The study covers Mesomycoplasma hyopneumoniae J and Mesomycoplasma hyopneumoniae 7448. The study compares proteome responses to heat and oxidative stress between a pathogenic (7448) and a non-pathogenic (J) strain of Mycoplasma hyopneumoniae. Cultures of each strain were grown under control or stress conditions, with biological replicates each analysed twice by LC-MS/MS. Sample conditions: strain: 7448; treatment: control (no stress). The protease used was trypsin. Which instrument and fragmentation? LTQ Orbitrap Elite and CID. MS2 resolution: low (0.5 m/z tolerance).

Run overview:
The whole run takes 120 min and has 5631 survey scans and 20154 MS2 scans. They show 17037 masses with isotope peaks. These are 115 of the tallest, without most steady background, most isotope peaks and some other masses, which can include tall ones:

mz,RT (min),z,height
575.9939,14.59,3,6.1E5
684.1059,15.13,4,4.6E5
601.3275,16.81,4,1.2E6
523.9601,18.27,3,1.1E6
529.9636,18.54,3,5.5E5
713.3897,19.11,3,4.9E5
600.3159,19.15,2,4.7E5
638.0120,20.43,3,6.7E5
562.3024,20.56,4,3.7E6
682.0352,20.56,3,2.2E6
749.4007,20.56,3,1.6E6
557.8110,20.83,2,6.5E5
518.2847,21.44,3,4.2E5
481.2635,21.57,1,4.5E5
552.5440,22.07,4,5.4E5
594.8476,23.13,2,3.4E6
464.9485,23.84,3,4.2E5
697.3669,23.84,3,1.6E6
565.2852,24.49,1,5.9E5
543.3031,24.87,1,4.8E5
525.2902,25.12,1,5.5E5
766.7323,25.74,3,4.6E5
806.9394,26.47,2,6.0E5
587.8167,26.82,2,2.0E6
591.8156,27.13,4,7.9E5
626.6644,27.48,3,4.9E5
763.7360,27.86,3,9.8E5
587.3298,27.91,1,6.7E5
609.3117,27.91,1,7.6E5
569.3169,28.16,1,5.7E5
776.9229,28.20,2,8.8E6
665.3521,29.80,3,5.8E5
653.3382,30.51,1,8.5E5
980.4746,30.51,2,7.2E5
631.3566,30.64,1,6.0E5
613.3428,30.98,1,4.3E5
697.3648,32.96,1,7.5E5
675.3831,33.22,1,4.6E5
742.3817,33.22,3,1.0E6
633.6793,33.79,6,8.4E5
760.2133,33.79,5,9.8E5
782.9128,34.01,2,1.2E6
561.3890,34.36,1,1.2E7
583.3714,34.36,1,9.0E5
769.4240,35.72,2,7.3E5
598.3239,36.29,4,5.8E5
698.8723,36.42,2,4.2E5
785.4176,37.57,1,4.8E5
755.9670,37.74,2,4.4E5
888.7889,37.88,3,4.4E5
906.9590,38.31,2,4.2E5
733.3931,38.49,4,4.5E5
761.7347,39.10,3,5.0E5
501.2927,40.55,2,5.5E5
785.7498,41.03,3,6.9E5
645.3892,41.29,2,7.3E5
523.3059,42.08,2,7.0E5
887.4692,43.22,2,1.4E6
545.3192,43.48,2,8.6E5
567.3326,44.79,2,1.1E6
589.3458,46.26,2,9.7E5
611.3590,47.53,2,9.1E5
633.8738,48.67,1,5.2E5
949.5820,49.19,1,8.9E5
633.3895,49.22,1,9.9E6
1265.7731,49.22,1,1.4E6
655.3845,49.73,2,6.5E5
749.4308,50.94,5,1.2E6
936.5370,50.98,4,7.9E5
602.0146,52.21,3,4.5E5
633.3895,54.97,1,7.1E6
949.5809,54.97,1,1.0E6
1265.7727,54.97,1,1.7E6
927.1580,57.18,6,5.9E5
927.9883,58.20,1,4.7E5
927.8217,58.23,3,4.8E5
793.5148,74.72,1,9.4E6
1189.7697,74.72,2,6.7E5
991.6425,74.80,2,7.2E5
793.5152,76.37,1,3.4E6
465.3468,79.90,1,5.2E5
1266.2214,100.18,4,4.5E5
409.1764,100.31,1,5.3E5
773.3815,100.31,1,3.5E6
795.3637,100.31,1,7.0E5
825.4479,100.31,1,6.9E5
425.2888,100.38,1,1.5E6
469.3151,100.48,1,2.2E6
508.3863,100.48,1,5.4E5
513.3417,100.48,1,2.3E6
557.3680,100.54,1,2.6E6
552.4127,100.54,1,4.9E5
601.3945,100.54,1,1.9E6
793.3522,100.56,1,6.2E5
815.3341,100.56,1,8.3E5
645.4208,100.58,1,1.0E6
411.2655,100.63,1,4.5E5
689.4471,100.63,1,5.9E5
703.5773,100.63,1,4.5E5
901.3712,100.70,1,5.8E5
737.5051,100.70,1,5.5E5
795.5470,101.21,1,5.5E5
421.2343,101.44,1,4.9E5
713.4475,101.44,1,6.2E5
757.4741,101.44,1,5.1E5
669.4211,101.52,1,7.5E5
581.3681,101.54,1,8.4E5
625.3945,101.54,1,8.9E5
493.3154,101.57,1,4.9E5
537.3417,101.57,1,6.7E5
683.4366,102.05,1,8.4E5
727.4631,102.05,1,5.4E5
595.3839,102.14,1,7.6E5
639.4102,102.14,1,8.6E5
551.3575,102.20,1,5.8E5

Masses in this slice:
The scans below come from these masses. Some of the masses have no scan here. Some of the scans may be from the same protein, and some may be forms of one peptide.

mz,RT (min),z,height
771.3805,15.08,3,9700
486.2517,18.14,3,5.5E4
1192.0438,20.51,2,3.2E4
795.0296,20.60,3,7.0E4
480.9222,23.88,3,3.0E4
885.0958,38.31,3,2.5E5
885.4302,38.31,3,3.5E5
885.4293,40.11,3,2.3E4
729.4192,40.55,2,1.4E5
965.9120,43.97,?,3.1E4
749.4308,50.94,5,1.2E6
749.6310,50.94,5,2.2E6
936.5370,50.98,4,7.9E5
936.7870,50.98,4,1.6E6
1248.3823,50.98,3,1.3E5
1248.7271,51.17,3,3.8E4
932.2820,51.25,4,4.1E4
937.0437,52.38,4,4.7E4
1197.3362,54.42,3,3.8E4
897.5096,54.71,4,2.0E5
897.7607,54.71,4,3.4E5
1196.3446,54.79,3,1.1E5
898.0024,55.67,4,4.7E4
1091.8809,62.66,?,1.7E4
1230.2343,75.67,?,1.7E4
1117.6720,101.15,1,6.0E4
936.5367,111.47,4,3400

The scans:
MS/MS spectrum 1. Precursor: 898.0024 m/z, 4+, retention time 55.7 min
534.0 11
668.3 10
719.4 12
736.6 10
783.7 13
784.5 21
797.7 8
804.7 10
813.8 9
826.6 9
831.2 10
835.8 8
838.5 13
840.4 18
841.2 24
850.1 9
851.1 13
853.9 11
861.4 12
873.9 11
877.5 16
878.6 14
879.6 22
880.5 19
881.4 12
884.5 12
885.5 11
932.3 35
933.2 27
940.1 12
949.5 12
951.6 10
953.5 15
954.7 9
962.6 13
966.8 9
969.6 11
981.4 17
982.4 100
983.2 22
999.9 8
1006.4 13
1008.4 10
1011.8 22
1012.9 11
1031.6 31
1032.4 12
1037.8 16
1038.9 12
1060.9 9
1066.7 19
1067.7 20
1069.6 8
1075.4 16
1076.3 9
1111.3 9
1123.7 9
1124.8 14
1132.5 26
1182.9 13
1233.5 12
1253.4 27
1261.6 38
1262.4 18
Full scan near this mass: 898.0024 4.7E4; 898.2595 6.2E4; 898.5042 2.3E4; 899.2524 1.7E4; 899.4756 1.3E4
Marked peaks:
| m/z | ion |
|---|---|
| 1067.7 | y10 |
| 932.3 | y17²⁺ |
| 982.4 | y18²⁺ +V |
| 1031.6 | y19²⁺ +V |
| 1075.4 | y20²⁺ +S |
| 838.5 | b8 |
| 1066.7 | b10 +DL |
| 1123.7 | b11 +G |
| 1261.6 | b24²⁺ |
| 953.5 | b9 or y9-NH3 |
Ranking:
1. AKEIILGIDLGTTN(deam)SVVAIIENQKPVVLENPN(deam)GK - uncertain, 45%
2. AKEIILGIDLGTTNSVVAIIENQKPVVLEN(deam)PNGK picked at isotope +1 - outside chance, 10%
3. AKEIILGIDLGTTN(deam)SVVAIIENQKPVVLEN(deam)PNGK - outside chance, 10%
4. AKEIILGIDLGTTN(deam)SVVAIIEN(deam)QKPVVLENPNGK - outside chance, 5%

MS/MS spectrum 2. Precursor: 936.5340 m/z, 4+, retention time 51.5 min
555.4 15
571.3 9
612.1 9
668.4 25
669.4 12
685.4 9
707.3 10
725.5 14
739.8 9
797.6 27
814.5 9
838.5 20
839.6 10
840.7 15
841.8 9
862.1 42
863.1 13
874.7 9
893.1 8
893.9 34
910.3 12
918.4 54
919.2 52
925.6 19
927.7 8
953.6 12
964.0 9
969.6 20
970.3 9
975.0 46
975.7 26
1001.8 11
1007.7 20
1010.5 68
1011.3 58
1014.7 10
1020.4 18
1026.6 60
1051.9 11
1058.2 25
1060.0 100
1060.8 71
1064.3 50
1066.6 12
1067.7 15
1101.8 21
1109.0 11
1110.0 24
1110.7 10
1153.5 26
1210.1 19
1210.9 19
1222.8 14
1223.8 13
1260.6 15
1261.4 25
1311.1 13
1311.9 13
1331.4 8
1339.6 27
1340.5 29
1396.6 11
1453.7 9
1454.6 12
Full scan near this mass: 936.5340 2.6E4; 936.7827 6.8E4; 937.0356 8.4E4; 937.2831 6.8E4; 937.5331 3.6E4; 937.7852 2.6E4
Marked peaks:
| m/z | ion |
|---|---|
| 571.3 | y5 |
| 685.4 | y6 +N |
| 814.5 | y7 +E |
| 927.7 | y8 +L |
| 1026.6 | y9 +V |
| 1222.8 | y11 +PV |
| 918.4 | y16²⁺ |
| 975.0 | y17²⁺ +I |
| 1010.5 | y18²⁺ +A |
| 1060.0 | y19²⁺ +V |
| 1109.0 | y20²⁺ +V |
| 1210.1 | y22²⁺ +NS |
| 840.7 | y23³⁺ +T |
| 1311.1 | y24²⁺ +T |
| 1339.6 | y25²⁺ +G |
| 893.1 | y25³⁺ |
| 1453.7 | y27²⁺ +DL |
| 555.4 | b5 |
| 725.5 | b7 +LG |
| 838.5 | b8 +I |
| 953.6 | b9 +D |
| 1066.6 | b10 +L |
| 1261.4 | b24²⁺ |
| 668.4 | b6 or y6-NH3 |
| 839.6 | b8 isotope |
| 1223.8 | y11 isotope |
Ranking:
1. AKEIILGIDLGTTNSVVAIIENQKPVVLENPNGKR - secure, 99%

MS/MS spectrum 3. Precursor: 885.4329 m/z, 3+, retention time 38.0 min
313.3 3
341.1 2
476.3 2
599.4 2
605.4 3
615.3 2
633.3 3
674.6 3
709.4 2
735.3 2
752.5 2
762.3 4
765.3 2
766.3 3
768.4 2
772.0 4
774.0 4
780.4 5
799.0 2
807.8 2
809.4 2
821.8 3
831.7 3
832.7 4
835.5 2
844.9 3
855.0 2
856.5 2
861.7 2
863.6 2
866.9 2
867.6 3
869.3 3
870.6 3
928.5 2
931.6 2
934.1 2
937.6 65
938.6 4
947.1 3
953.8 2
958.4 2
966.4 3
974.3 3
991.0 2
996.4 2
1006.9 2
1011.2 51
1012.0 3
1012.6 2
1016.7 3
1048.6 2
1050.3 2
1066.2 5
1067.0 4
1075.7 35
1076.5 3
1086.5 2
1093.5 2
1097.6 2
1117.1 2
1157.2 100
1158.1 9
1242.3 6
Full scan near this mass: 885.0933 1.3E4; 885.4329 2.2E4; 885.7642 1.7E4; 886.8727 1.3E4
Marked peaks:
| m/z | ion |
|---|---|
| 709.4 | y13²⁺ |
| 774.0 | y14²⁺ +E |
| 937.6 | y17²⁺ +PDD |
| 1011.2 | y18²⁺ +F |
| 1075.7 | y19²⁺ +E |
| 1157.2 | y20²⁺ +Y |
| 1242.3 | y22²⁺ +GI |
| 341.1 | b4 |
| 633.3 | b6 +YE |
| 780.4 | b7 +F |
| 762.3 | b7-H2O |
Ranking:
1. GLGIYEFPDDESIDQAATVEKAER picked at isotope +1 - probable, 90%

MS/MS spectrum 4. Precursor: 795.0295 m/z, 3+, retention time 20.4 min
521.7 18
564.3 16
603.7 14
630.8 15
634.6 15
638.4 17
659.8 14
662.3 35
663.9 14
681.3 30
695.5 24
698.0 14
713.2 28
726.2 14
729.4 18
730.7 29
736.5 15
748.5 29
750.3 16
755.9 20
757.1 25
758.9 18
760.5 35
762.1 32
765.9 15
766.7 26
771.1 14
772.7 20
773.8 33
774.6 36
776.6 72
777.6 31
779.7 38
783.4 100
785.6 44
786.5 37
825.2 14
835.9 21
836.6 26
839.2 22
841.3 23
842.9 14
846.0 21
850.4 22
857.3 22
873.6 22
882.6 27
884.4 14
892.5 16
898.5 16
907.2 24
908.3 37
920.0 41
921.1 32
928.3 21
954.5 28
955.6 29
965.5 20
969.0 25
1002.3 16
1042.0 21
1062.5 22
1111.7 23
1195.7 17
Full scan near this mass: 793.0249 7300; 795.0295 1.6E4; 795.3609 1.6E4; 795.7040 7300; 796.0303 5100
Marked peaks:
| m/z | ion |
|---|---|
| 779.7 | y7 |
| 836.6 | y8 +G |
| 965.5 | y9 +E |
| 1195.7 | y11 +DD |
| 662.3 | y12²⁺ +Q |
| 698.0 | y13²⁺ +A |
| 762.1 | y14²⁺ +Q |
| 920.0 | y17²⁺ +TNT |
| 760.5 | b7 |
| 774.6 | b14²⁺ |
| 1062.5 | b20²⁺ or y10-H2O |
Ranking:
1. NTTNNTNTQAQDDEGDGYLALK - probable, 90%

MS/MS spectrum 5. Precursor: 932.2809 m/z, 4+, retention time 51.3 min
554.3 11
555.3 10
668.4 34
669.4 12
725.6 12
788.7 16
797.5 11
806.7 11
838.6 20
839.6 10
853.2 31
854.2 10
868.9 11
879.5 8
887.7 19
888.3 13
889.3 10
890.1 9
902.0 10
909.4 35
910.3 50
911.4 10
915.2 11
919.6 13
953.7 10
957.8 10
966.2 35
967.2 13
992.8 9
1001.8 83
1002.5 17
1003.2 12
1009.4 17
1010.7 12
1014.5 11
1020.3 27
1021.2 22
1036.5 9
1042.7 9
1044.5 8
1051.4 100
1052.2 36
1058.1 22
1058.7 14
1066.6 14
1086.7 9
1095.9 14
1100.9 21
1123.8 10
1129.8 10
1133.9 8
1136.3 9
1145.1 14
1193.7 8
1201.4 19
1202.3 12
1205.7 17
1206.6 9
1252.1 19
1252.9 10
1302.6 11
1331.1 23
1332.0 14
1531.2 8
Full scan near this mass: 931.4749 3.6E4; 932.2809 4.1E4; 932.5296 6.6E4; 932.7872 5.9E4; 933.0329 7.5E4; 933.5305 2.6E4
Marked peaks: none made
Ranking: no reliable match

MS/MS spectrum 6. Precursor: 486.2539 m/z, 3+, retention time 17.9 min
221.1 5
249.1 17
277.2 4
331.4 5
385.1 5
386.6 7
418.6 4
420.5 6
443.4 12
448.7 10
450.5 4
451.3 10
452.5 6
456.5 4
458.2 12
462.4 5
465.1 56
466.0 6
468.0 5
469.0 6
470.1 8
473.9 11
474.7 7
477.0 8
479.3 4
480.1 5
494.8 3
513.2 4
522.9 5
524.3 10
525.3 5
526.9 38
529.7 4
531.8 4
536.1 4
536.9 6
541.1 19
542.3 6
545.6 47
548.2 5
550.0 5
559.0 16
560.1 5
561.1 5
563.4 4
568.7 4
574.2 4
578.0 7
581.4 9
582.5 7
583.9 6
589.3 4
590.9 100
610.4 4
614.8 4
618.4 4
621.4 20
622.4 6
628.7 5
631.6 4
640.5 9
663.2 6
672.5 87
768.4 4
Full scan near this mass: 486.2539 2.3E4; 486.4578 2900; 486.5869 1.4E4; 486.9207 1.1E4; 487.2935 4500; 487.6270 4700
Marked peaks:
| m/z | ion |
|---|---|
| 451.3 | y3 +FRE |
| 621.4 | y5 +GL |
| 768.4 | y6 +M(ox) |
| 458.2 | y7²⁺ +F |
| 526.9 | y8²⁺ +H |
| 590.9 | y9²⁺ +K |
| 672.5 | y10²⁺ +Y |
| 448.7 | y10³⁺ |
| 277.2 | b2 +LY |
| 524.3 | b4-H2O |
| 249.1 | a2 |
| 622.4 | y5 isotope |
Ranking:
1. LYKHFM(ox)GLFRE - secure, 99%

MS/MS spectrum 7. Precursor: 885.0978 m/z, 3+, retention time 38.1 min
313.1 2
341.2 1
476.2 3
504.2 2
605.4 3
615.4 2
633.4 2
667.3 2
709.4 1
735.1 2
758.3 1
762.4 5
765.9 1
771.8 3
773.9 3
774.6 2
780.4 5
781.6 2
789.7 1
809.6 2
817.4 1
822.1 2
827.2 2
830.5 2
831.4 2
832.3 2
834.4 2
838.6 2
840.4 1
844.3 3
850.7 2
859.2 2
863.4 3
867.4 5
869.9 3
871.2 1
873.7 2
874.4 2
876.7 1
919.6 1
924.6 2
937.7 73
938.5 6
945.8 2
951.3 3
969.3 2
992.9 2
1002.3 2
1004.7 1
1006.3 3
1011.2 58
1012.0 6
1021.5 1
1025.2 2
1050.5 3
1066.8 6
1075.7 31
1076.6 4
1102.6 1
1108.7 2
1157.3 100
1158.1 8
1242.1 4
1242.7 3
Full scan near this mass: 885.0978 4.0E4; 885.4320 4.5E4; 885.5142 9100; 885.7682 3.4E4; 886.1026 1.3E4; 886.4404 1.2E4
Marked peaks:
| m/z | ion |
|---|---|
| 773.9 | y14²⁺ |
| 937.7 | y17²⁺ +PDD |
| 1011.2 | y18²⁺ +F |
| 1075.7 | y19²⁺ +E |
| 1157.3 | y20²⁺ +Y |
| 809.6 | y21³⁺ +I |
| 1242.1 | y22²⁺ +G |
| 633.4 | b6 |
| 780.4 | b7 +F |
| 762.4 | b7-H2O |
| 476.2 | a5 |
Ranking:
1. GLGIYEFPDDESIDQAATVEKAER - probable, 90%

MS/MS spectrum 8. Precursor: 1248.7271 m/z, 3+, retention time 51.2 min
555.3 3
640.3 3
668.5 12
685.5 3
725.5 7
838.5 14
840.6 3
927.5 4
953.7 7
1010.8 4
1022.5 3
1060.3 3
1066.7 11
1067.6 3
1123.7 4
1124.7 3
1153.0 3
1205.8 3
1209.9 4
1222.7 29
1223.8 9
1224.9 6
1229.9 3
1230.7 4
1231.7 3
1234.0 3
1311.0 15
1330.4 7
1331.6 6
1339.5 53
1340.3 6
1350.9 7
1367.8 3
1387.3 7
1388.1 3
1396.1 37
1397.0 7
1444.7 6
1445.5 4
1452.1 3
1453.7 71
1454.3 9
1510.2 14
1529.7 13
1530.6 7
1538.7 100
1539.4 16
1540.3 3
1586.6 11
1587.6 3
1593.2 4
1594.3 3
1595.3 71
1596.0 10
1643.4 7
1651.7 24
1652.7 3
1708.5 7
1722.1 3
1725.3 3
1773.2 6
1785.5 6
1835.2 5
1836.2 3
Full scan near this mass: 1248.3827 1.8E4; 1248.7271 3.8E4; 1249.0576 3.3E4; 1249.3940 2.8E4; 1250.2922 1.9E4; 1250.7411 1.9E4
Relative to scan 2, this peptide measures about 1.05 Da heavier. Recurring here: scan 2's y6, y8, y11, y18²⁺, y19²⁺, y24²⁺, y25²⁺ and y27²⁺.
Marked peaks:
| m/z | ion |
|---|---|
| 685.5 | y6 |
| 927.5 | y8 +LE |
| 1222.7 | y11 +PVV |
| 1010.8 | y18²⁺ |
| 1060.3 | y19²⁺ +V |
| 1311.0 | y24²⁺ |
| 1339.5 | y25²⁺ +G |
| 1396.1 | y26²⁺ +L |
| 1453.7 | y27²⁺ +D |
| 1510.2 | y28²⁺ +I |
| 1538.7 | y29²⁺ +G |
| 1595.3 | y30²⁺ +L |
| 1651.7 | y31²⁺ +I |
| 1708.5 | y32²⁺ +I |
| 1773.2 | y33²⁺ +E |
| 555.3 | b5 |
| 668.5 | b6 +L |
| 725.5 | b7 +G |
| 838.5 | b8 +I |
| 953.7 | b9 +D |
| 1066.7 | b10 +L |
| 1123.7 | b11 +G |
| 1785.5 | b34²⁺ |
| 1205.8 | y11-NH3 |
| 1387.3 | y26-H2O²⁺ |
| 1586.6 | y30-H2O²⁺ |
| 1067.6 | b10 isotope |
| 1223.8 | y11 isotope |
Ranking:
1. AKEIILGIDLGTTNSVVAIIEN(deam)QKPVVLENPNGKR - uncertain, 55%
2. AKEIILGIDLGTTNSVVAIIENQ(deam)KPVVLENPNGKR - outside chance, 15%
3. AKEIILGIDLGTTN(deam)SVVAIIENQKPVVLENPNGKR - outside chance, 10%

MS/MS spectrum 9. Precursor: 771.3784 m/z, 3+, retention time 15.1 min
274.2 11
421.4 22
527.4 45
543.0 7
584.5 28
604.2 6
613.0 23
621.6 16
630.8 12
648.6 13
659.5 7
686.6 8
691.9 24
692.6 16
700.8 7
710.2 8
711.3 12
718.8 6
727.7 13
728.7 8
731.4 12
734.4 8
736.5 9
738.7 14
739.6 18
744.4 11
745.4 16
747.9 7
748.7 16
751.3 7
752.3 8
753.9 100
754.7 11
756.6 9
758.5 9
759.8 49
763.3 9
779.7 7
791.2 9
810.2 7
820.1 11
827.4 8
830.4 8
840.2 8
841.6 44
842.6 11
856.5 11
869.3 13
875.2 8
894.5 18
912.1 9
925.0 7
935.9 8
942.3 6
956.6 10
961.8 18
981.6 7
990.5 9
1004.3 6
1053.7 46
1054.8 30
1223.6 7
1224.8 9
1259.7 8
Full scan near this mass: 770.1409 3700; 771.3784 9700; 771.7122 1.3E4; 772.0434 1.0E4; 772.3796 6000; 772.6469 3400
Marked peaks:
| m/z | ion |
|---|---|
| 274.2 | y2 +VR |
| 744.4 | y6 |
| 841.6 | y7 +P |
| 421.4 | y7²⁺ |
| 956.6 | y8 +D |
| 1053.7 | y9 +P |
| 527.4 | y9²⁺ |
| 584.5 | y10²⁺ +N |
| 648.6 | y11²⁺ +Q |
| 691.9 | y12²⁺ +S |
| 748.7 | y13²⁺ +L |
| 961.8 | y17²⁺ |
| 1259.7 | b12 |
| 736.5 | b14²⁺ +PD |
| 739.6 | y13-H2O²⁺ |
| 621.6 | b12-H2O²⁺ |
| 630.8 | b12²⁺ or y5 |
| 842.6 | y7 isotope |
| 1054.8 | y9 isotope |
Ranking:
1. TTTSPSQNLSQNPDPNQIDVR - secure, 99%

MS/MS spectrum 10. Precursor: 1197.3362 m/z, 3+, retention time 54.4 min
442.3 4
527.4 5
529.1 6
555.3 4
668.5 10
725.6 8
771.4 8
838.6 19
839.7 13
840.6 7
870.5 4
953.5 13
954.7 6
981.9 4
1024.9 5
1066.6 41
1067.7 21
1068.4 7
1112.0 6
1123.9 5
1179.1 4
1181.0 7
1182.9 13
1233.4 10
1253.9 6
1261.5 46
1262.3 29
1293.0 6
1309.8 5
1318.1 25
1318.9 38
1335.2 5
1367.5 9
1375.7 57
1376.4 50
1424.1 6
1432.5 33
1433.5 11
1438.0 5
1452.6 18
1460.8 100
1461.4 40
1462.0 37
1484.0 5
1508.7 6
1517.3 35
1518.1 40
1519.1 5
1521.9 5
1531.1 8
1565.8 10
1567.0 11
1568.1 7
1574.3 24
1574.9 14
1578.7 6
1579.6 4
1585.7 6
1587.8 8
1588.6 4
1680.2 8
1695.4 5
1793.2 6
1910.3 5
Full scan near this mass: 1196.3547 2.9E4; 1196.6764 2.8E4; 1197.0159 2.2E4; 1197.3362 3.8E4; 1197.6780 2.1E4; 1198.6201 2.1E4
Marked peaks:
| m/z | ion |
|---|---|
| 529.1 | y5 |
| 771.4 | y7 +LE |
| 870.5 | y8 +V |
| 1438.0 | y13 |
| 1567.0 | y14 +E |
| 1182.9 | y22²⁺ |
| 1233.4 | y23²⁺ +T |
| 1318.1 | y25²⁺ +LG |
| 1375.7 | y26²⁺ +D |
| 1432.5 | y27²⁺ +I |
| 1460.8 | y28²⁺ +G |
| 1517.3 | y29²⁺ +L |
| 1574.3 | y30²⁺ +I |
| 442.3 | b4 |
| 555.3 | b5 +I |
| 668.5 | b6 +L |
| 725.6 | b7 +G |
| 838.6 | b8 +I |
| 953.5 | b9 +D |
| 1587.8 | b30²⁺ |
| 1452.6 | y28-NH3²⁺ |
| 527.4 | a5 |
| 1066.6 | y10 or b10 |
| 1261.5 | y24²⁺ or b24²⁺ |
| 954.7 | b9 isotope |
| 1568.1 | y14 isotope |
Ranking:
1. AKEIILGIDLGTTNSVVAIIEN(deam)QKPVVLENPNGK picked at isotope +2 - uncertain, 40%
2. AKEIILGIDLGTTNSVVAIIENQKPVVLENPN(deam)GK picked at isotope +2 - outside chance, 15%
3. AKEIILGIDLGTTN(deam)SVVAIIENQKPVVLENPNGK picked at isotope +2 - outside chance, 15%
4. AKEIILGIDLGTTNSVVAIIENQ(deam)KPVVLENPNGK picked at isotope +2 - outside chance, 10%

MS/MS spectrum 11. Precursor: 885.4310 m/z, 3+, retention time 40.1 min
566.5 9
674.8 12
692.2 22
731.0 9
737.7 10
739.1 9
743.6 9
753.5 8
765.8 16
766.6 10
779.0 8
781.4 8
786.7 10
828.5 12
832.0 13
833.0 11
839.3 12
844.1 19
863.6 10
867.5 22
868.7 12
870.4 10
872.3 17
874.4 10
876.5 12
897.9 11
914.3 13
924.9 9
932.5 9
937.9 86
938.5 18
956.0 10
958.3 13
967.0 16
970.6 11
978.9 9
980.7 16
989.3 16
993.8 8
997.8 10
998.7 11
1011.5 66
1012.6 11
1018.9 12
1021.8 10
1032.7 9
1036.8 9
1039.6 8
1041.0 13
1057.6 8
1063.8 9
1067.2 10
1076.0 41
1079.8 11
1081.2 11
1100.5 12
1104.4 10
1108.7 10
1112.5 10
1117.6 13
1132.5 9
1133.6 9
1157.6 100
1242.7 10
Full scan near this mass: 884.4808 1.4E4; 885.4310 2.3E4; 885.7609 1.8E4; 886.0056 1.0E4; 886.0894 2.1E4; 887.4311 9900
Compared with scan 7, the neutral mass is about 1.00 Da heavier. The peaks in common include scan 7's y17²⁺, y18²⁺, y19²⁺ and y20²⁺.
Marked peaks:
| m/z | ion |
|---|---|
| 937.9 | y17²⁺ |
| 1011.5 | y18²⁺ +F |
| 1076.0 | y19²⁺ +E |
| 1157.6 | y20²⁺ +Y |
| 1242.7 | y22²⁺ +GI |
| 876.5 | b16²⁺ |
| 832.0 | y15²⁺ or b15-H2O²⁺ |
Ranking:
1. GLGIYEFPDDESIDQ(deam)AATVEKAER - uncertain, 55%

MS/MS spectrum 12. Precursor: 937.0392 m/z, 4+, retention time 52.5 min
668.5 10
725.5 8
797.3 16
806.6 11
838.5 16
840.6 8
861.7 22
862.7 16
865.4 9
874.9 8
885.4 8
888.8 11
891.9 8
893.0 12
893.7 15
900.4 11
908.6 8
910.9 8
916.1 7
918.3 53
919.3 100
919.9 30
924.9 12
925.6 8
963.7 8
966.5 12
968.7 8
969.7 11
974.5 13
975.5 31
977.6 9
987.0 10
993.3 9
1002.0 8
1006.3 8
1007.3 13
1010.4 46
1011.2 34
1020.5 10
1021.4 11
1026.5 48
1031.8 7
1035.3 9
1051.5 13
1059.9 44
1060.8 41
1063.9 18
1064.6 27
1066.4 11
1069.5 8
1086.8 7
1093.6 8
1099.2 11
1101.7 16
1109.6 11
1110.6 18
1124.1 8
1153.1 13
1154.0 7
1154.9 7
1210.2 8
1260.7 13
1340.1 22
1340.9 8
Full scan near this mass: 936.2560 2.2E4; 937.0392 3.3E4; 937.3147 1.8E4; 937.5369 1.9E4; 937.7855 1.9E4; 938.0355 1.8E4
Marked peaks:
| m/z | ion |
|---|---|
| 975.5 | y17²⁺ |
| 1010.4 | y18²⁺ +A |
| 1059.9 | y19²⁺ +V |
| 1153.1 | y21²⁺ +SV |
| 1210.2 | y22²⁺ +N |
| 1260.7 | y23²⁺ +T |
| 1340.1 | y25²⁺ +GT |
| 893.7 | y25³⁺ |
| 969.7 | y27³⁺ +DL |
| 1026.5 | y29³⁺ +GI |
| 668.5 | b6 |
| 725.5 | b7 +G |
| 838.5 | b8 +I |
| 797.3 | y7-H2O or y14²⁺ |
| 1109.6 | y20²⁺ or y10-NH3 |
Ranking:
1. AKEIILGIDLGTTNSVVAIIENQKPVVLEN(deam)PNGKR picked at isotope +1 - favoured, 70%
2. AKEIILGIDLGTTN(deam)SVVAIIENQKPVVLENPNGKR picked at isotope +1 - outside chance, 5%

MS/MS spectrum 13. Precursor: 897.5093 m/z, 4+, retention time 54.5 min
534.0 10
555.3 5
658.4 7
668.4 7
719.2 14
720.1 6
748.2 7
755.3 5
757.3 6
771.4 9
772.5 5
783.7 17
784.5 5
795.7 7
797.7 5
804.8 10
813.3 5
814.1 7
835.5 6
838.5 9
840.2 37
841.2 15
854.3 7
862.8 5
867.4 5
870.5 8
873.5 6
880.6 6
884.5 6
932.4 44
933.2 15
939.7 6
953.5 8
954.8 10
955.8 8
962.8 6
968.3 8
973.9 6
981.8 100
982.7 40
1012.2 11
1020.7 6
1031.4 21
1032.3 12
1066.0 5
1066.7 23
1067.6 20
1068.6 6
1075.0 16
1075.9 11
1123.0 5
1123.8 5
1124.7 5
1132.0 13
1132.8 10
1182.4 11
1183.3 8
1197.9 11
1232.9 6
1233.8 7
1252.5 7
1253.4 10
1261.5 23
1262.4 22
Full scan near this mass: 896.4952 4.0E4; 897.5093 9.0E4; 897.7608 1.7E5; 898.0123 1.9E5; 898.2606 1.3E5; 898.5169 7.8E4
Compared with scan 2, this peptide measures about 156.10 Da lighter. The peaks in common include scan 2's b5, b8 and b9. Moved by the same mass, divided by the ion's charge: scan 2's y7 to 658.4 (y6 here), y8 to 771.4 (y7 here), y9 to 870.5 (y8 here), y16²⁺ to 840.2 (y15²⁺ here), y18²⁺ to 932.4 (y17²⁺ here).
Marked peaks:
| m/z | ion |
|---|---|
| 658.4 | y6 |
| 771.4 | y7 +L |
| 870.5 | y8 +V |
| 719.2 | y13²⁺ |
| 783.7 | y14²⁺ +E |
| 840.2 | y15²⁺ +I |
| 932.4 | y17²⁺ +AI |
| 981.8 | y18²⁺ +V |
| 1031.4 | y19²⁺ +V |
| 1075.0 | y20²⁺ +S |
| 1132.0 | y21²⁺ +N |
| 1182.4 | y22²⁺ +T |
| 1232.9 | y23²⁺ +T |
| 555.3 | b5 |
| 668.4 | b6 +L |
| 838.5 | b8 +GI |
| 953.5 | b9 +D |
| 534.0 | b10²⁺ or y10²⁺ |
| 1066.7 | y10 or b10 |
| 1261.5 | y24²⁺ or b24²⁺ |
| 772.5 | y7 isotope |
Ranking:
1. AKEIILGIDLGTTNSVVAIIENQKPVVLENPNGK - secure, 99%

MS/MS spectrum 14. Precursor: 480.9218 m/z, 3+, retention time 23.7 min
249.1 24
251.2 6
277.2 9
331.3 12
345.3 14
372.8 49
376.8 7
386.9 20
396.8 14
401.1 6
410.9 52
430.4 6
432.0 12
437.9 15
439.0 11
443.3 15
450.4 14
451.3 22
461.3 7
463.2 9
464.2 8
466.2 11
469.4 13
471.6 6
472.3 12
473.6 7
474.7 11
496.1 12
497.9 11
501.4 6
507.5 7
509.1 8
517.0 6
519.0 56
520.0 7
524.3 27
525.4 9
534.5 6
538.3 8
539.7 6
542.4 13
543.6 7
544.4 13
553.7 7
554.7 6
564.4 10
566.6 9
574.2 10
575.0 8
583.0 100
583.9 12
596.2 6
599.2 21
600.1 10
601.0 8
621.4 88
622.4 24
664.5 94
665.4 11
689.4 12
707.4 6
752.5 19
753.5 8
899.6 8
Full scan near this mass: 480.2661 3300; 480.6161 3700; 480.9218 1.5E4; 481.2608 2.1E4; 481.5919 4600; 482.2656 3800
Relative to scan 6, this peptide measures about 16.00 Da lighter. The peaks in common include scan 6's b2, y3 and y5. Moved by the same mass, divided by the ion's charge: scan 6's y6 to 752.5, y7²⁺ to 450.4, y8²⁺ to 519.0, y9²⁺ to 583.0, y10²⁺ to 664.5.
Marked peaks:
| m/z | ion |
|---|---|
| 451.3 | y3 +FRE |
| 564.4 | y4 +L |
| 621.4 | y5 +G |
| 752.5 | y6 +M |
| 376.8 | y6²⁺ |
| 899.6 | y7 +F |
| 450.4 | y7²⁺ |
| 519.0 | y8²⁺ +H |
| 583.0 | y9²⁺ +K |
| 664.5 | y10²⁺ +Y |
| 277.2 | b2 +LY |
| 542.4 | b4 +KH |
| 689.4 | b5 +F |
| 345.3 | b5²⁺ |
| 410.9 | b6²⁺ +M |
| 496.1 | b8²⁺ +GL |
| 524.3 | b4-H2O |
| 249.1 | a2 |
| 622.4 | y5 isotope |
| 753.5 | y6 isotope |
Ranking:
1. LYKHFMGLFRE - secure, 99%

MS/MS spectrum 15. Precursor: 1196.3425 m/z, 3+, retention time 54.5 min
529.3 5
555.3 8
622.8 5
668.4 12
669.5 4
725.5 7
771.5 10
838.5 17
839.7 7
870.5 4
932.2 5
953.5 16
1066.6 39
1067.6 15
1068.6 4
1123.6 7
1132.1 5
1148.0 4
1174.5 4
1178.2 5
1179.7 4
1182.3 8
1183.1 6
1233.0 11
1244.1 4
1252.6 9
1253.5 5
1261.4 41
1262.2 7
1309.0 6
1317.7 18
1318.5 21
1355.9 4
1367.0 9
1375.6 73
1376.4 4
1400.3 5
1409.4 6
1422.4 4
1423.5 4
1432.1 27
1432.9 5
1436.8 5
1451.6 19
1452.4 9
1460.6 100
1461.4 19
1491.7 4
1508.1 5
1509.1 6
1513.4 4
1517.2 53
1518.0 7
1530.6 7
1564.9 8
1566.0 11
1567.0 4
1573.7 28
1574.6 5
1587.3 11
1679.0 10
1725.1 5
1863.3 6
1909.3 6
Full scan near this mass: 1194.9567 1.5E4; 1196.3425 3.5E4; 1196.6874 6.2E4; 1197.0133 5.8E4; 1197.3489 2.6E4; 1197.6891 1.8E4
The same neutral mass as scan 13, at another charge and at about the same time. Shared peaks include that scan's b6, b8, b9, y7, y8, y17²⁺, y22²⁺ and y23²⁺.
Marked peaks:
| m/z | ion |
|---|---|
| 529.3 | y5 |
| 771.5 | y7 +LE |
| 870.5 | y8 +V |
| 1436.8 | y13 |
| 1566.0 | y14 +E |
| 1679.0 | y15 +I |
| 932.2 | y17²⁺ +AI |
| 1182.3 | y22²⁺ |
| 1233.0 | y23²⁺ +T |
| 1317.7 | y25²⁺ +LG |
| 1375.6 | y26²⁺ +D |
| 1432.1 | y27²⁺ +I |
| 1460.6 | y28²⁺ +G |
| 1517.2 | y29²⁺ +L |
| 1573.7 | y30²⁺ +I |
| 555.3 | b5 |
| 668.4 | b6 +L |
| 725.5 | b7 +G |
| 838.5 | b8 +I |
| 953.5 | b9 +D |
| 1123.6 | b11 +LG |
| 1725.1 | b17 |
| 1909.3 | b19 +AI |
| 1587.3 | b30²⁺ |
| 1451.6 | y28-H2O²⁺ |
| 1066.6 | y10 or b10 |
| 1261.4 | y24²⁺ or b24²⁺ |
| 669.5 | b6 isotope |
| 1567.0 | y14 isotope |
Ranking:
1. AKEIILGIDLGTTNSVVAIIENQKPVVLENPNGK - secure, 99%

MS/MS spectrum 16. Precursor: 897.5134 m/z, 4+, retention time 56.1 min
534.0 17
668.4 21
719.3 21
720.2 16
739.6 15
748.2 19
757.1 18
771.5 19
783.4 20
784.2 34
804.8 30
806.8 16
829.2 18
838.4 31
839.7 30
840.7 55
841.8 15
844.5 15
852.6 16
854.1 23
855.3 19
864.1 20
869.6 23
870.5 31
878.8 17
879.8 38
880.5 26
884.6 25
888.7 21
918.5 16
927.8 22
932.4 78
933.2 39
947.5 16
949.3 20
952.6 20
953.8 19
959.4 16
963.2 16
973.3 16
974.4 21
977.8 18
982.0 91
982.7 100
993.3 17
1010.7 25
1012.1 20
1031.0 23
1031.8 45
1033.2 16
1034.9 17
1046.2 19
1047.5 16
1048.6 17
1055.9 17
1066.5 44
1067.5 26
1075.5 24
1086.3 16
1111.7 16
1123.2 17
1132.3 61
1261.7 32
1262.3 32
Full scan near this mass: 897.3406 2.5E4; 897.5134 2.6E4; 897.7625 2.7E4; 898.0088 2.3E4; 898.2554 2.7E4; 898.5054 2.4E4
Same precursor as scan 13, but 2 min later. The peaks in common include scan 13's b6, b8, y8, y17²⁺, y18²⁺ and y19²⁺.
Marked peaks:
| m/z | ion |
|---|---|
| 870.5 | y8 |
| 1066.5 | y10 +PV |
| 932.4 | y17²⁺ |
| 982.0 | y18²⁺ +V |
| 1031.0 | y19²⁺ +V |
| 668.4 | b6 |
| 838.4 | b8 +GI |
| 534.0 | b10²⁺ or y10²⁺ |
| 1048.6 | b10-H2O or y10-H2O |
| 1261.7 | y24²⁺ or b24²⁺ |
| 1067.5 | y10 isotope |
Ranking:
1. AKEIILGIDLGTTNSVVAIIENQKPVVLENPNGK - probable, 90%

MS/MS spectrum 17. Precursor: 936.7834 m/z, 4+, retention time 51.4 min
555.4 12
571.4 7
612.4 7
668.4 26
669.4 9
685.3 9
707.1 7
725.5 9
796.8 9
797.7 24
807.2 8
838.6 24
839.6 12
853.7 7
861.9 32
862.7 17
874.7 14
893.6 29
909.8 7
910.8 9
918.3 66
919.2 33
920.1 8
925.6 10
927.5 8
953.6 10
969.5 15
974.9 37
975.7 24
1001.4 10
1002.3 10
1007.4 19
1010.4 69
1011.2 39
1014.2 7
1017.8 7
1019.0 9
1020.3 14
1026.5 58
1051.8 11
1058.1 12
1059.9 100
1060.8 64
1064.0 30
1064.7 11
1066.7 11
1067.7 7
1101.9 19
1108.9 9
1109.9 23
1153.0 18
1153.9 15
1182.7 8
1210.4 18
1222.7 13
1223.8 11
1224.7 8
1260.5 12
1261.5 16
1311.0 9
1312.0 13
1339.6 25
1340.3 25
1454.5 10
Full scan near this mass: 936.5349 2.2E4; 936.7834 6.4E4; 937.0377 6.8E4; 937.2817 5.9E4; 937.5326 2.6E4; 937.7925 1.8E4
Marked peaks:
| m/z | ion |
|---|---|
| 571.4 | y5 |
| 685.3 | y6 +N |
| 927.5 | y8 +LE |
| 1026.5 | y9 +V |
| 1222.7 | y11 +PV |
| 797.7 | y14²⁺ +N(deam)QK |
| 861.9 | y15²⁺ +E |
| 974.9 | y17²⁺ +II |
| 1010.4 | y18²⁺ +A |
| 1059.9 | y19²⁺ +V |
| 707.1 | y19³⁺ |
| 1109.9 | y20²⁺ +V |
| 1153.0 | y21²⁺ +S |
| 1210.4 | y22²⁺ +N |
| 807.2 | y22³⁺ |
| 1260.5 | y23²⁺ +T |
| 874.7 | y24³⁺ +T |
| 1339.6 | y25²⁺ +G |
| 893.6 | y25³⁺ |
| 1007.4 | y28³⁺ +IDL |
| 1064.0 | y30³⁺ +LG |
| 555.4 | b5 |
| 668.4 | b6 +L |
| 725.5 | b7 +G |
| 838.6 | b8 +I |
| 953.6 | b9 +D |
| 1066.7 | b10 +L |
| 669.4 | b6 isotope |
| 839.6 | b8 isotope |
| 1067.7 | b10 isotope |
| 1223.8 | y11 isotope |
Ranking:
1. AKEIILGIDLGTTNSVVAIIEN(deam)QKPVVLENPNGKR - uncertain, 45%
2. AKEIILGIDLGTTNSVVAIIENQ(deam)KPVVLENPNGKR - uncertain, 40%

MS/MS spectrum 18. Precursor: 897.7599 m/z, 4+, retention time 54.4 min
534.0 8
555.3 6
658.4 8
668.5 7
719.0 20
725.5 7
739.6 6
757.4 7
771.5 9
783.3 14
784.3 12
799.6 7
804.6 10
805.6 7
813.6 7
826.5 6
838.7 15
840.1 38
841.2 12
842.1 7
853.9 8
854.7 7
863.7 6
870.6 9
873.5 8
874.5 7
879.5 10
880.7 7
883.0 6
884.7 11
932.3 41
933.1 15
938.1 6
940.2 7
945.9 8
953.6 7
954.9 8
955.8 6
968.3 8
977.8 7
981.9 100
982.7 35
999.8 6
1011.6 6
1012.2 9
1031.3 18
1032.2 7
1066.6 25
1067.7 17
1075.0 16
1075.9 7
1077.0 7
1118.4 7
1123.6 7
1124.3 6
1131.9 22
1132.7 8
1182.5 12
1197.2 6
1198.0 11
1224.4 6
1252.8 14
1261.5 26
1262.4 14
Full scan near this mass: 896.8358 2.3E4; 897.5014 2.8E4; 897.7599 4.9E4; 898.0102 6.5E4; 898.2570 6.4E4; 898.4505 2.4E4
Marked peaks:
| m/z | ion |
|---|---|
| 658.4 | y6 |
| 771.5 | y7 +L |
| 870.6 | y8 +V |
| 719.0 | y13²⁺ |
| 840.1 | y15²⁺ +IE |
| 932.3 | y17²⁺ +AI |
| 981.9 | y18²⁺ +V |
| 1031.3 | y19²⁺ +V |
| 1075.0 | y20²⁺ +S |
| 1131.9 | y21²⁺ +N |
| 1182.5 | y22²⁺ +T |
| 555.3 | b5 |
| 668.5 | b6 +L |
| 725.5 | b7 +G |
| 838.7 | b8 +I |
| 953.6 | b9 +D |
| 1197.2 | b23²⁺ |
| 1066.6 | y10 or b10 |
| 1261.5 | b24²⁺ or y24²⁺ |
Ranking:
1. AKEIILGIDLGTTNSVVAIIENQKPVVLENPNGK picked at isotope +1 - favoured, 65%
2. AKEIILGIDLGTTN(deam)SVVAIIENQKPVVLENPNGK - outside chance, 10%

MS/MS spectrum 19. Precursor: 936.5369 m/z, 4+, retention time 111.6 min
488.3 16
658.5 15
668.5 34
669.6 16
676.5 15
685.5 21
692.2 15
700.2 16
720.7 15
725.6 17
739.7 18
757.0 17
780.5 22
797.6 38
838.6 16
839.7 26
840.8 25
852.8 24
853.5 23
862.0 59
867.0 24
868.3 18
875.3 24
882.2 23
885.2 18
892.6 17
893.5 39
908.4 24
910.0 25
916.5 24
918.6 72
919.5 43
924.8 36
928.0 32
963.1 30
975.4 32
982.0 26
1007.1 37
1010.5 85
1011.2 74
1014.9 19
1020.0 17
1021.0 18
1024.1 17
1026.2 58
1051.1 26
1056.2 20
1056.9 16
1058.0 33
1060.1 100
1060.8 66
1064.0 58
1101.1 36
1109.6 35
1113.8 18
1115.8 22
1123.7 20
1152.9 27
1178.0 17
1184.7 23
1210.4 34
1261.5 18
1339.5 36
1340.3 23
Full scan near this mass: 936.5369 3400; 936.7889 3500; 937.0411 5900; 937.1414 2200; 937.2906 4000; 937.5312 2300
Same precursor as scan 2, but 60 min later. Shared peaks include scan 2's b7, b8, b24²⁺, y6, y18²⁺, y19²⁺, y25²⁺ and y25³⁺.
Marked peaks:
| m/z | ion |
|---|---|
| 685.5 | y6 |
| 1010.5 | y18²⁺ |
| 1060.1 | y19²⁺ +V |
| 1109.6 | y20²⁺ +V |
| 1152.9 | y21²⁺ +S |
| 1339.5 | y25²⁺ |
| 893.5 | y25³⁺ |
| 1007.1 | y28³⁺ +IDL |
| 1026.2 | y29³⁺ +G |
| 1064.0 | y30³⁺ +L |
| 668.5 | b6 |
| 725.6 | b7 +G |
| 838.6 | b8 +I |
| 1123.7 | b11 +DLG |
| 720.7 | b14²⁺ +TTN |
| 1261.5 | b24²⁺ |
| 669.6 | b6 isotope |
Ranking:
1. AKEIILGIDLGTTNSVVAIIENQKPVVLENPNGKR - secure, 99%

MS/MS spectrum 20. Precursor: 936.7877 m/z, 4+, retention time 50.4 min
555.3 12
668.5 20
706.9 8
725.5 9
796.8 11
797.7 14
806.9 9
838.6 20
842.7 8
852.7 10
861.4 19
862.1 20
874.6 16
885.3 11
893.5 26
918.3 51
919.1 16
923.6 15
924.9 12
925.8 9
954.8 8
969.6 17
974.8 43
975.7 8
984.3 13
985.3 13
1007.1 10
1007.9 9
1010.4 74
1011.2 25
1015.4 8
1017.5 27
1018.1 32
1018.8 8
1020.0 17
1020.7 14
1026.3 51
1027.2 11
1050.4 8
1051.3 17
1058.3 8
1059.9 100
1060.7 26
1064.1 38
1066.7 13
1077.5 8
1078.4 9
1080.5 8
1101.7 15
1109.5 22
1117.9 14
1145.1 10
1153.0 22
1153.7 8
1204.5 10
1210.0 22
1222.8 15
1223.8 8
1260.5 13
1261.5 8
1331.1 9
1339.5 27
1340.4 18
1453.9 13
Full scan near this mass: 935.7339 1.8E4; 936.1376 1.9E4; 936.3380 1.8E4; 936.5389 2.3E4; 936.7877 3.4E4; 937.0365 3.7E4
Marked peaks:
| m/z | ion |
|---|---|
| 797.7 | y14²⁺ |
| 862.1 | y15²⁺ +E |
| 918.3 | y16²⁺ +I |
| 974.8 | y17²⁺ +I |
| 1010.4 | y18²⁺ +A |
| 1059.9 | y19²⁺ +V |
| 1153.0 | y21²⁺ +SV |
| 1453.9 | y27²⁺ |
| 1026.3 | y29³⁺ +GI |
| 1064.1 | y30³⁺ +L |
| 555.3 | b5 |
| 668.5 | b6 +L |
| 725.5 | b7 +G |
| 838.6 | b8 +I |
| 1066.7 | b10 +DL |
| 1109.5 | y20²⁺ or y10-NH3 |
Ranking:
1. AKEIILGIDLGTTNSVVAIIENQKPVVLENPN(deam)GKR - outside chance, 30%
2. AKEIILGIDLGTTNSVVAIIEN(deam)QKPVVLENPNGKR - outside chance, 20%
3. AKEIILGIDLGTTNSVVAIIENQ(deam)KPVVLENPNGKR - outside chance, 20%
4. AKEIILGIDLGTTNSVVAIIENQKPVVLENPNGKR picked at isotope +1 - outside chance, 20%

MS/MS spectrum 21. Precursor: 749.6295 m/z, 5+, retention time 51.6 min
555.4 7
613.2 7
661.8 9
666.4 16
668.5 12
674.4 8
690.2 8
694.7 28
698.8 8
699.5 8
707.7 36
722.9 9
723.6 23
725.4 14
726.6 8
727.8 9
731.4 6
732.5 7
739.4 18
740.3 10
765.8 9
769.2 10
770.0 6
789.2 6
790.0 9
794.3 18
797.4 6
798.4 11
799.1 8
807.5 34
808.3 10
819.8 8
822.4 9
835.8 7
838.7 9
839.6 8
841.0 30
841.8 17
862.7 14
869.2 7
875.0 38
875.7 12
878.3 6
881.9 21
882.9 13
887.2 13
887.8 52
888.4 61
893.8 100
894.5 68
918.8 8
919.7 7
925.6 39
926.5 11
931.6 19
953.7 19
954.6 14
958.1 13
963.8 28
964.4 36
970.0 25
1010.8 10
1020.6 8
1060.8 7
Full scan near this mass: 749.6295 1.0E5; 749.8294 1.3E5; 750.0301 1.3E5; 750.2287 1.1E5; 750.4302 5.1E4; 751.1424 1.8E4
Marked peaks:
| m/z | ion |
|---|---|
| 1010.8 | y18²⁺ |
| 807.5 | y22³⁺ |
| 841.0 | y23³⁺ +T |
| 893.8 | y25³⁺ +GT |
| 555.4 | b5 |
| 668.5 | b6 +L |
| 725.4 | b7 +G |
| 838.7 | b8 +I |
| 953.7 | b9 +D |
| 726.6 | b7 isotope |
| 954.6 | b9 isotope |
Ranking:
1. AKEIILGIDLGTTNSVVAIIENQKPVVLENPN(deam)GKR - uncertain, 45%
2. AKEIILGIDLGTTNSVVAIIENQKPVVLEN(deam)PNGKR - outside chance, 10%
3. AKEIILGIDLGTTNSVVAIIENQ(deam)KPVVLENPNGKR - outside chance, 5%

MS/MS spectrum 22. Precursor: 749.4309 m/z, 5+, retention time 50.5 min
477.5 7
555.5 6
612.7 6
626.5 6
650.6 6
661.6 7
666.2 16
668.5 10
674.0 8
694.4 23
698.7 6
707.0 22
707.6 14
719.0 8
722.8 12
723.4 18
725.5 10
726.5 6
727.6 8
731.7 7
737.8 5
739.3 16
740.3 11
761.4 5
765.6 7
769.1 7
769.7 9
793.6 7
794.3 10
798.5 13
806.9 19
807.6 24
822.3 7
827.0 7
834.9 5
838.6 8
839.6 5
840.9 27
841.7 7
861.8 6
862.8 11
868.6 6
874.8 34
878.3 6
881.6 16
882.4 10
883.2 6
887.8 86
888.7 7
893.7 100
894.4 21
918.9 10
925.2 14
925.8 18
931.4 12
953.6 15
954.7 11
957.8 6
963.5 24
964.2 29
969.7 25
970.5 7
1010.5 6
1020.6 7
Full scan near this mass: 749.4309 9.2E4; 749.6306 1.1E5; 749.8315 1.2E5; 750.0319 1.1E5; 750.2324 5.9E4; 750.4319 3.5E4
Same neutral mass as scan 19, in a different charge state, but 61 min earlier. Recurring here: scan 19's b6, b7 and b8.
Marked peaks:
| m/z | ion |
|---|---|
| 707.0 | y19³⁺ |
| 806.9 | y22³⁺ +NSV |
| 668.5 | b6 |
| 725.5 | b7 +G |
| 838.6 | b8 +I |
| 953.6 | b9 +D |
| 726.5 | b7 isotope |
| 839.6 | b8 isotope |
| 954.7 | b9 isotope |
Ranking:
1. AKEIILGIDLGTTNSVVAIIENQKPVVLENPNGKR - probable, 90%

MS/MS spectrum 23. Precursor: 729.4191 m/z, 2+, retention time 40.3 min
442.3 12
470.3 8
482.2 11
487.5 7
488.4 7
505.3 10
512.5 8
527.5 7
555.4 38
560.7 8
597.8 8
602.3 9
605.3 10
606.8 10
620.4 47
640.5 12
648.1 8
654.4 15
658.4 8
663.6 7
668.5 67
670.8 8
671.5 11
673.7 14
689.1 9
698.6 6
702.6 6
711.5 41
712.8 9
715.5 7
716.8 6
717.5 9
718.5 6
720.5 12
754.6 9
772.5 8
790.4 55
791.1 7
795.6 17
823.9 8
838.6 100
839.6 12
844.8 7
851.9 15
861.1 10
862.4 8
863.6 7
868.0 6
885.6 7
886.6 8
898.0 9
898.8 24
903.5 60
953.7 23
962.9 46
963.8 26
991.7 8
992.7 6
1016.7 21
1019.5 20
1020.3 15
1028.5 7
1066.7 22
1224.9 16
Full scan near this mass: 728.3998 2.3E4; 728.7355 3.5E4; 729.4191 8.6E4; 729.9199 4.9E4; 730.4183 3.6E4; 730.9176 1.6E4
Compared with scan 15, this peptide measures about 2129.18 Da lighter. The peaks in common include scan 15's b5, b6, b8 and b9.
Marked peaks:
| m/z | ion |
|---|---|
| 505.3 | y5 |
| 620.4 | y6 +D |
| 790.4 | y8 +GI |
| 903.5 | y9 +L |
| 1016.7 | y10 +I |
| 442.3 | b4 |
| 555.4 | b5 +I |
| 668.5 | b6 +L |
| 838.6 | b8 +GI |
| 953.7 | b9 +D |
| 1066.7 | b10 +L |
| 1224.9 | b12 +GT |
| 602.3 | y6-H2O |
| 715.5 | y7-H2O |
| 772.5 | y8-H2O |
| 885.6 | y9-H2O |
| 886.6 | y9-NH3 |
| 527.5 | a5 |
| 640.5 | a6 |
| 720.5 | parent-H2O²⁺ |
| 839.6 | b8 isotope |
Ranking:
1. AKEIILGIDLGTTN - secure, 99%

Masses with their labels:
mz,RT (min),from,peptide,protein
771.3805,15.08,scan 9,TTTSPSQNLSQNPDPNQIDVR,PB1 domain-containing protein (Q4A765)
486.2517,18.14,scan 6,LYKHFM(ox)GLFRE,PB1 domain-containing protein (Q4A765)
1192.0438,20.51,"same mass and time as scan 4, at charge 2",NTTNNTNTQAQDDEGDGYLALK,PB1 domain-containing protein (Q4A765)
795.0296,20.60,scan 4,NTTNNTNTQAQDDEGDGYLALK,PB1 domain-containing protein (Q4A765)
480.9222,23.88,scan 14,LYKHFMGLFRE,PB1 domain-containing protein (Q4A765)
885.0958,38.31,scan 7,GLGIYEFPDDESIDQAATVEKAER,PB1 domain-containing protein (Q4A765)
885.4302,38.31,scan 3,GLGIYEFPDDESIDQAATVEKAER picked at isotope +1,PB1 domain-containing protein (Q4A765)
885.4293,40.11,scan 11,GLGIYEFPDDESIDQ(deam)AATVEKAER (uncertain),"PB1 domain-containing protein (Q4A765), if the peptide is right"
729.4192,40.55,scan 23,AKEIILGIDLGTTN,dnaK
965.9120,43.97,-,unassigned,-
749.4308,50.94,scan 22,AKEIILGIDLGTTNSVVAIIENQKPVVLENPNGKR,dnaK
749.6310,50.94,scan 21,AKEIILGIDLGTTNSVVAIIENQKPVVLENPN(deam)GKR (only a guess),"dnaK, if the peptide is right"
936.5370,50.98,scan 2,AKEIILGIDLGTTNSVVAIIENQKPVVLENPNGKR,dnaK
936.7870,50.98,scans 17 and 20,AKEIILGIDLGTTNSVVAIIEN(deam)QKPVVLENPNGKR (site uncertain),dnaK
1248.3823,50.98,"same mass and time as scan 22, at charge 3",AKEIILGIDLGTTNSVVAIIENQKPVVLENPNGKR,dnaK
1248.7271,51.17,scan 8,AKEIILGIDLGTTNSVVAIIEN(deam)QKPVVLENPNGKR (uncertain),dnaK
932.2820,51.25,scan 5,unassigned,-
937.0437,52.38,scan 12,AKEIILGIDLGTTNSVVAIIENQKPVVLEN(deam)PNGKR picked at isotope +1 (uncertain),"dnaK, if the peptide is right"
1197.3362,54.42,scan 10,AKEIILGIDLGTTNSVVAIIEN(deam)QKPVVLENPNGK picked at isotope +2 (uncertain),dnaK
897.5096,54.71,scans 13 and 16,AKEIILGIDLGTTNSVVAIIENQKPVVLENPNGK,dnaK
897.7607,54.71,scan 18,AKEIILGIDLGTTNSVVAIIENQKPVVLENPNGK picked at isotope +1 (uncertain),"dnaK, if the peptide is right"
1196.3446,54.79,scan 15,AKEIILGIDLGTTNSVVAIIENQKPVVLENPNGK,dnaK
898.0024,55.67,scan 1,AKEIILGIDLGTTN(deam)SVVAIIENQKPVVLENPN(deam)GK (only a guess),"dnaK, if the peptide is right"
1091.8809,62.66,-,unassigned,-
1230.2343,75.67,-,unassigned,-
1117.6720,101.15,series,"likely an ethoxylated polymer, one of a series with steps of C2H4O",-
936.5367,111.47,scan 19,AKEIILGIDLGTTNSVVAIIENQKPVVLENPNGKR,dnaK

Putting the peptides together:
- Scans 2, 8, 10, 13, 15, 16, 17, 19, 20, 22 and 23: 3 peptides of Chaperone protein DnaK (dnaK, Q4A8U5). These scans cover residues 2-36 of its 600 residues. Scans 1, 12, 18 and 21 may belong here too.
- Scans 3, 4, 6, 7, 9 and 14: 4 peptides of PB1 domain-containing protein (MHP7448_0662, Q4A765). These scans cover residues 1087-1107 and 1157-1213 of its 1213 residues. Scan 11 may belong here too.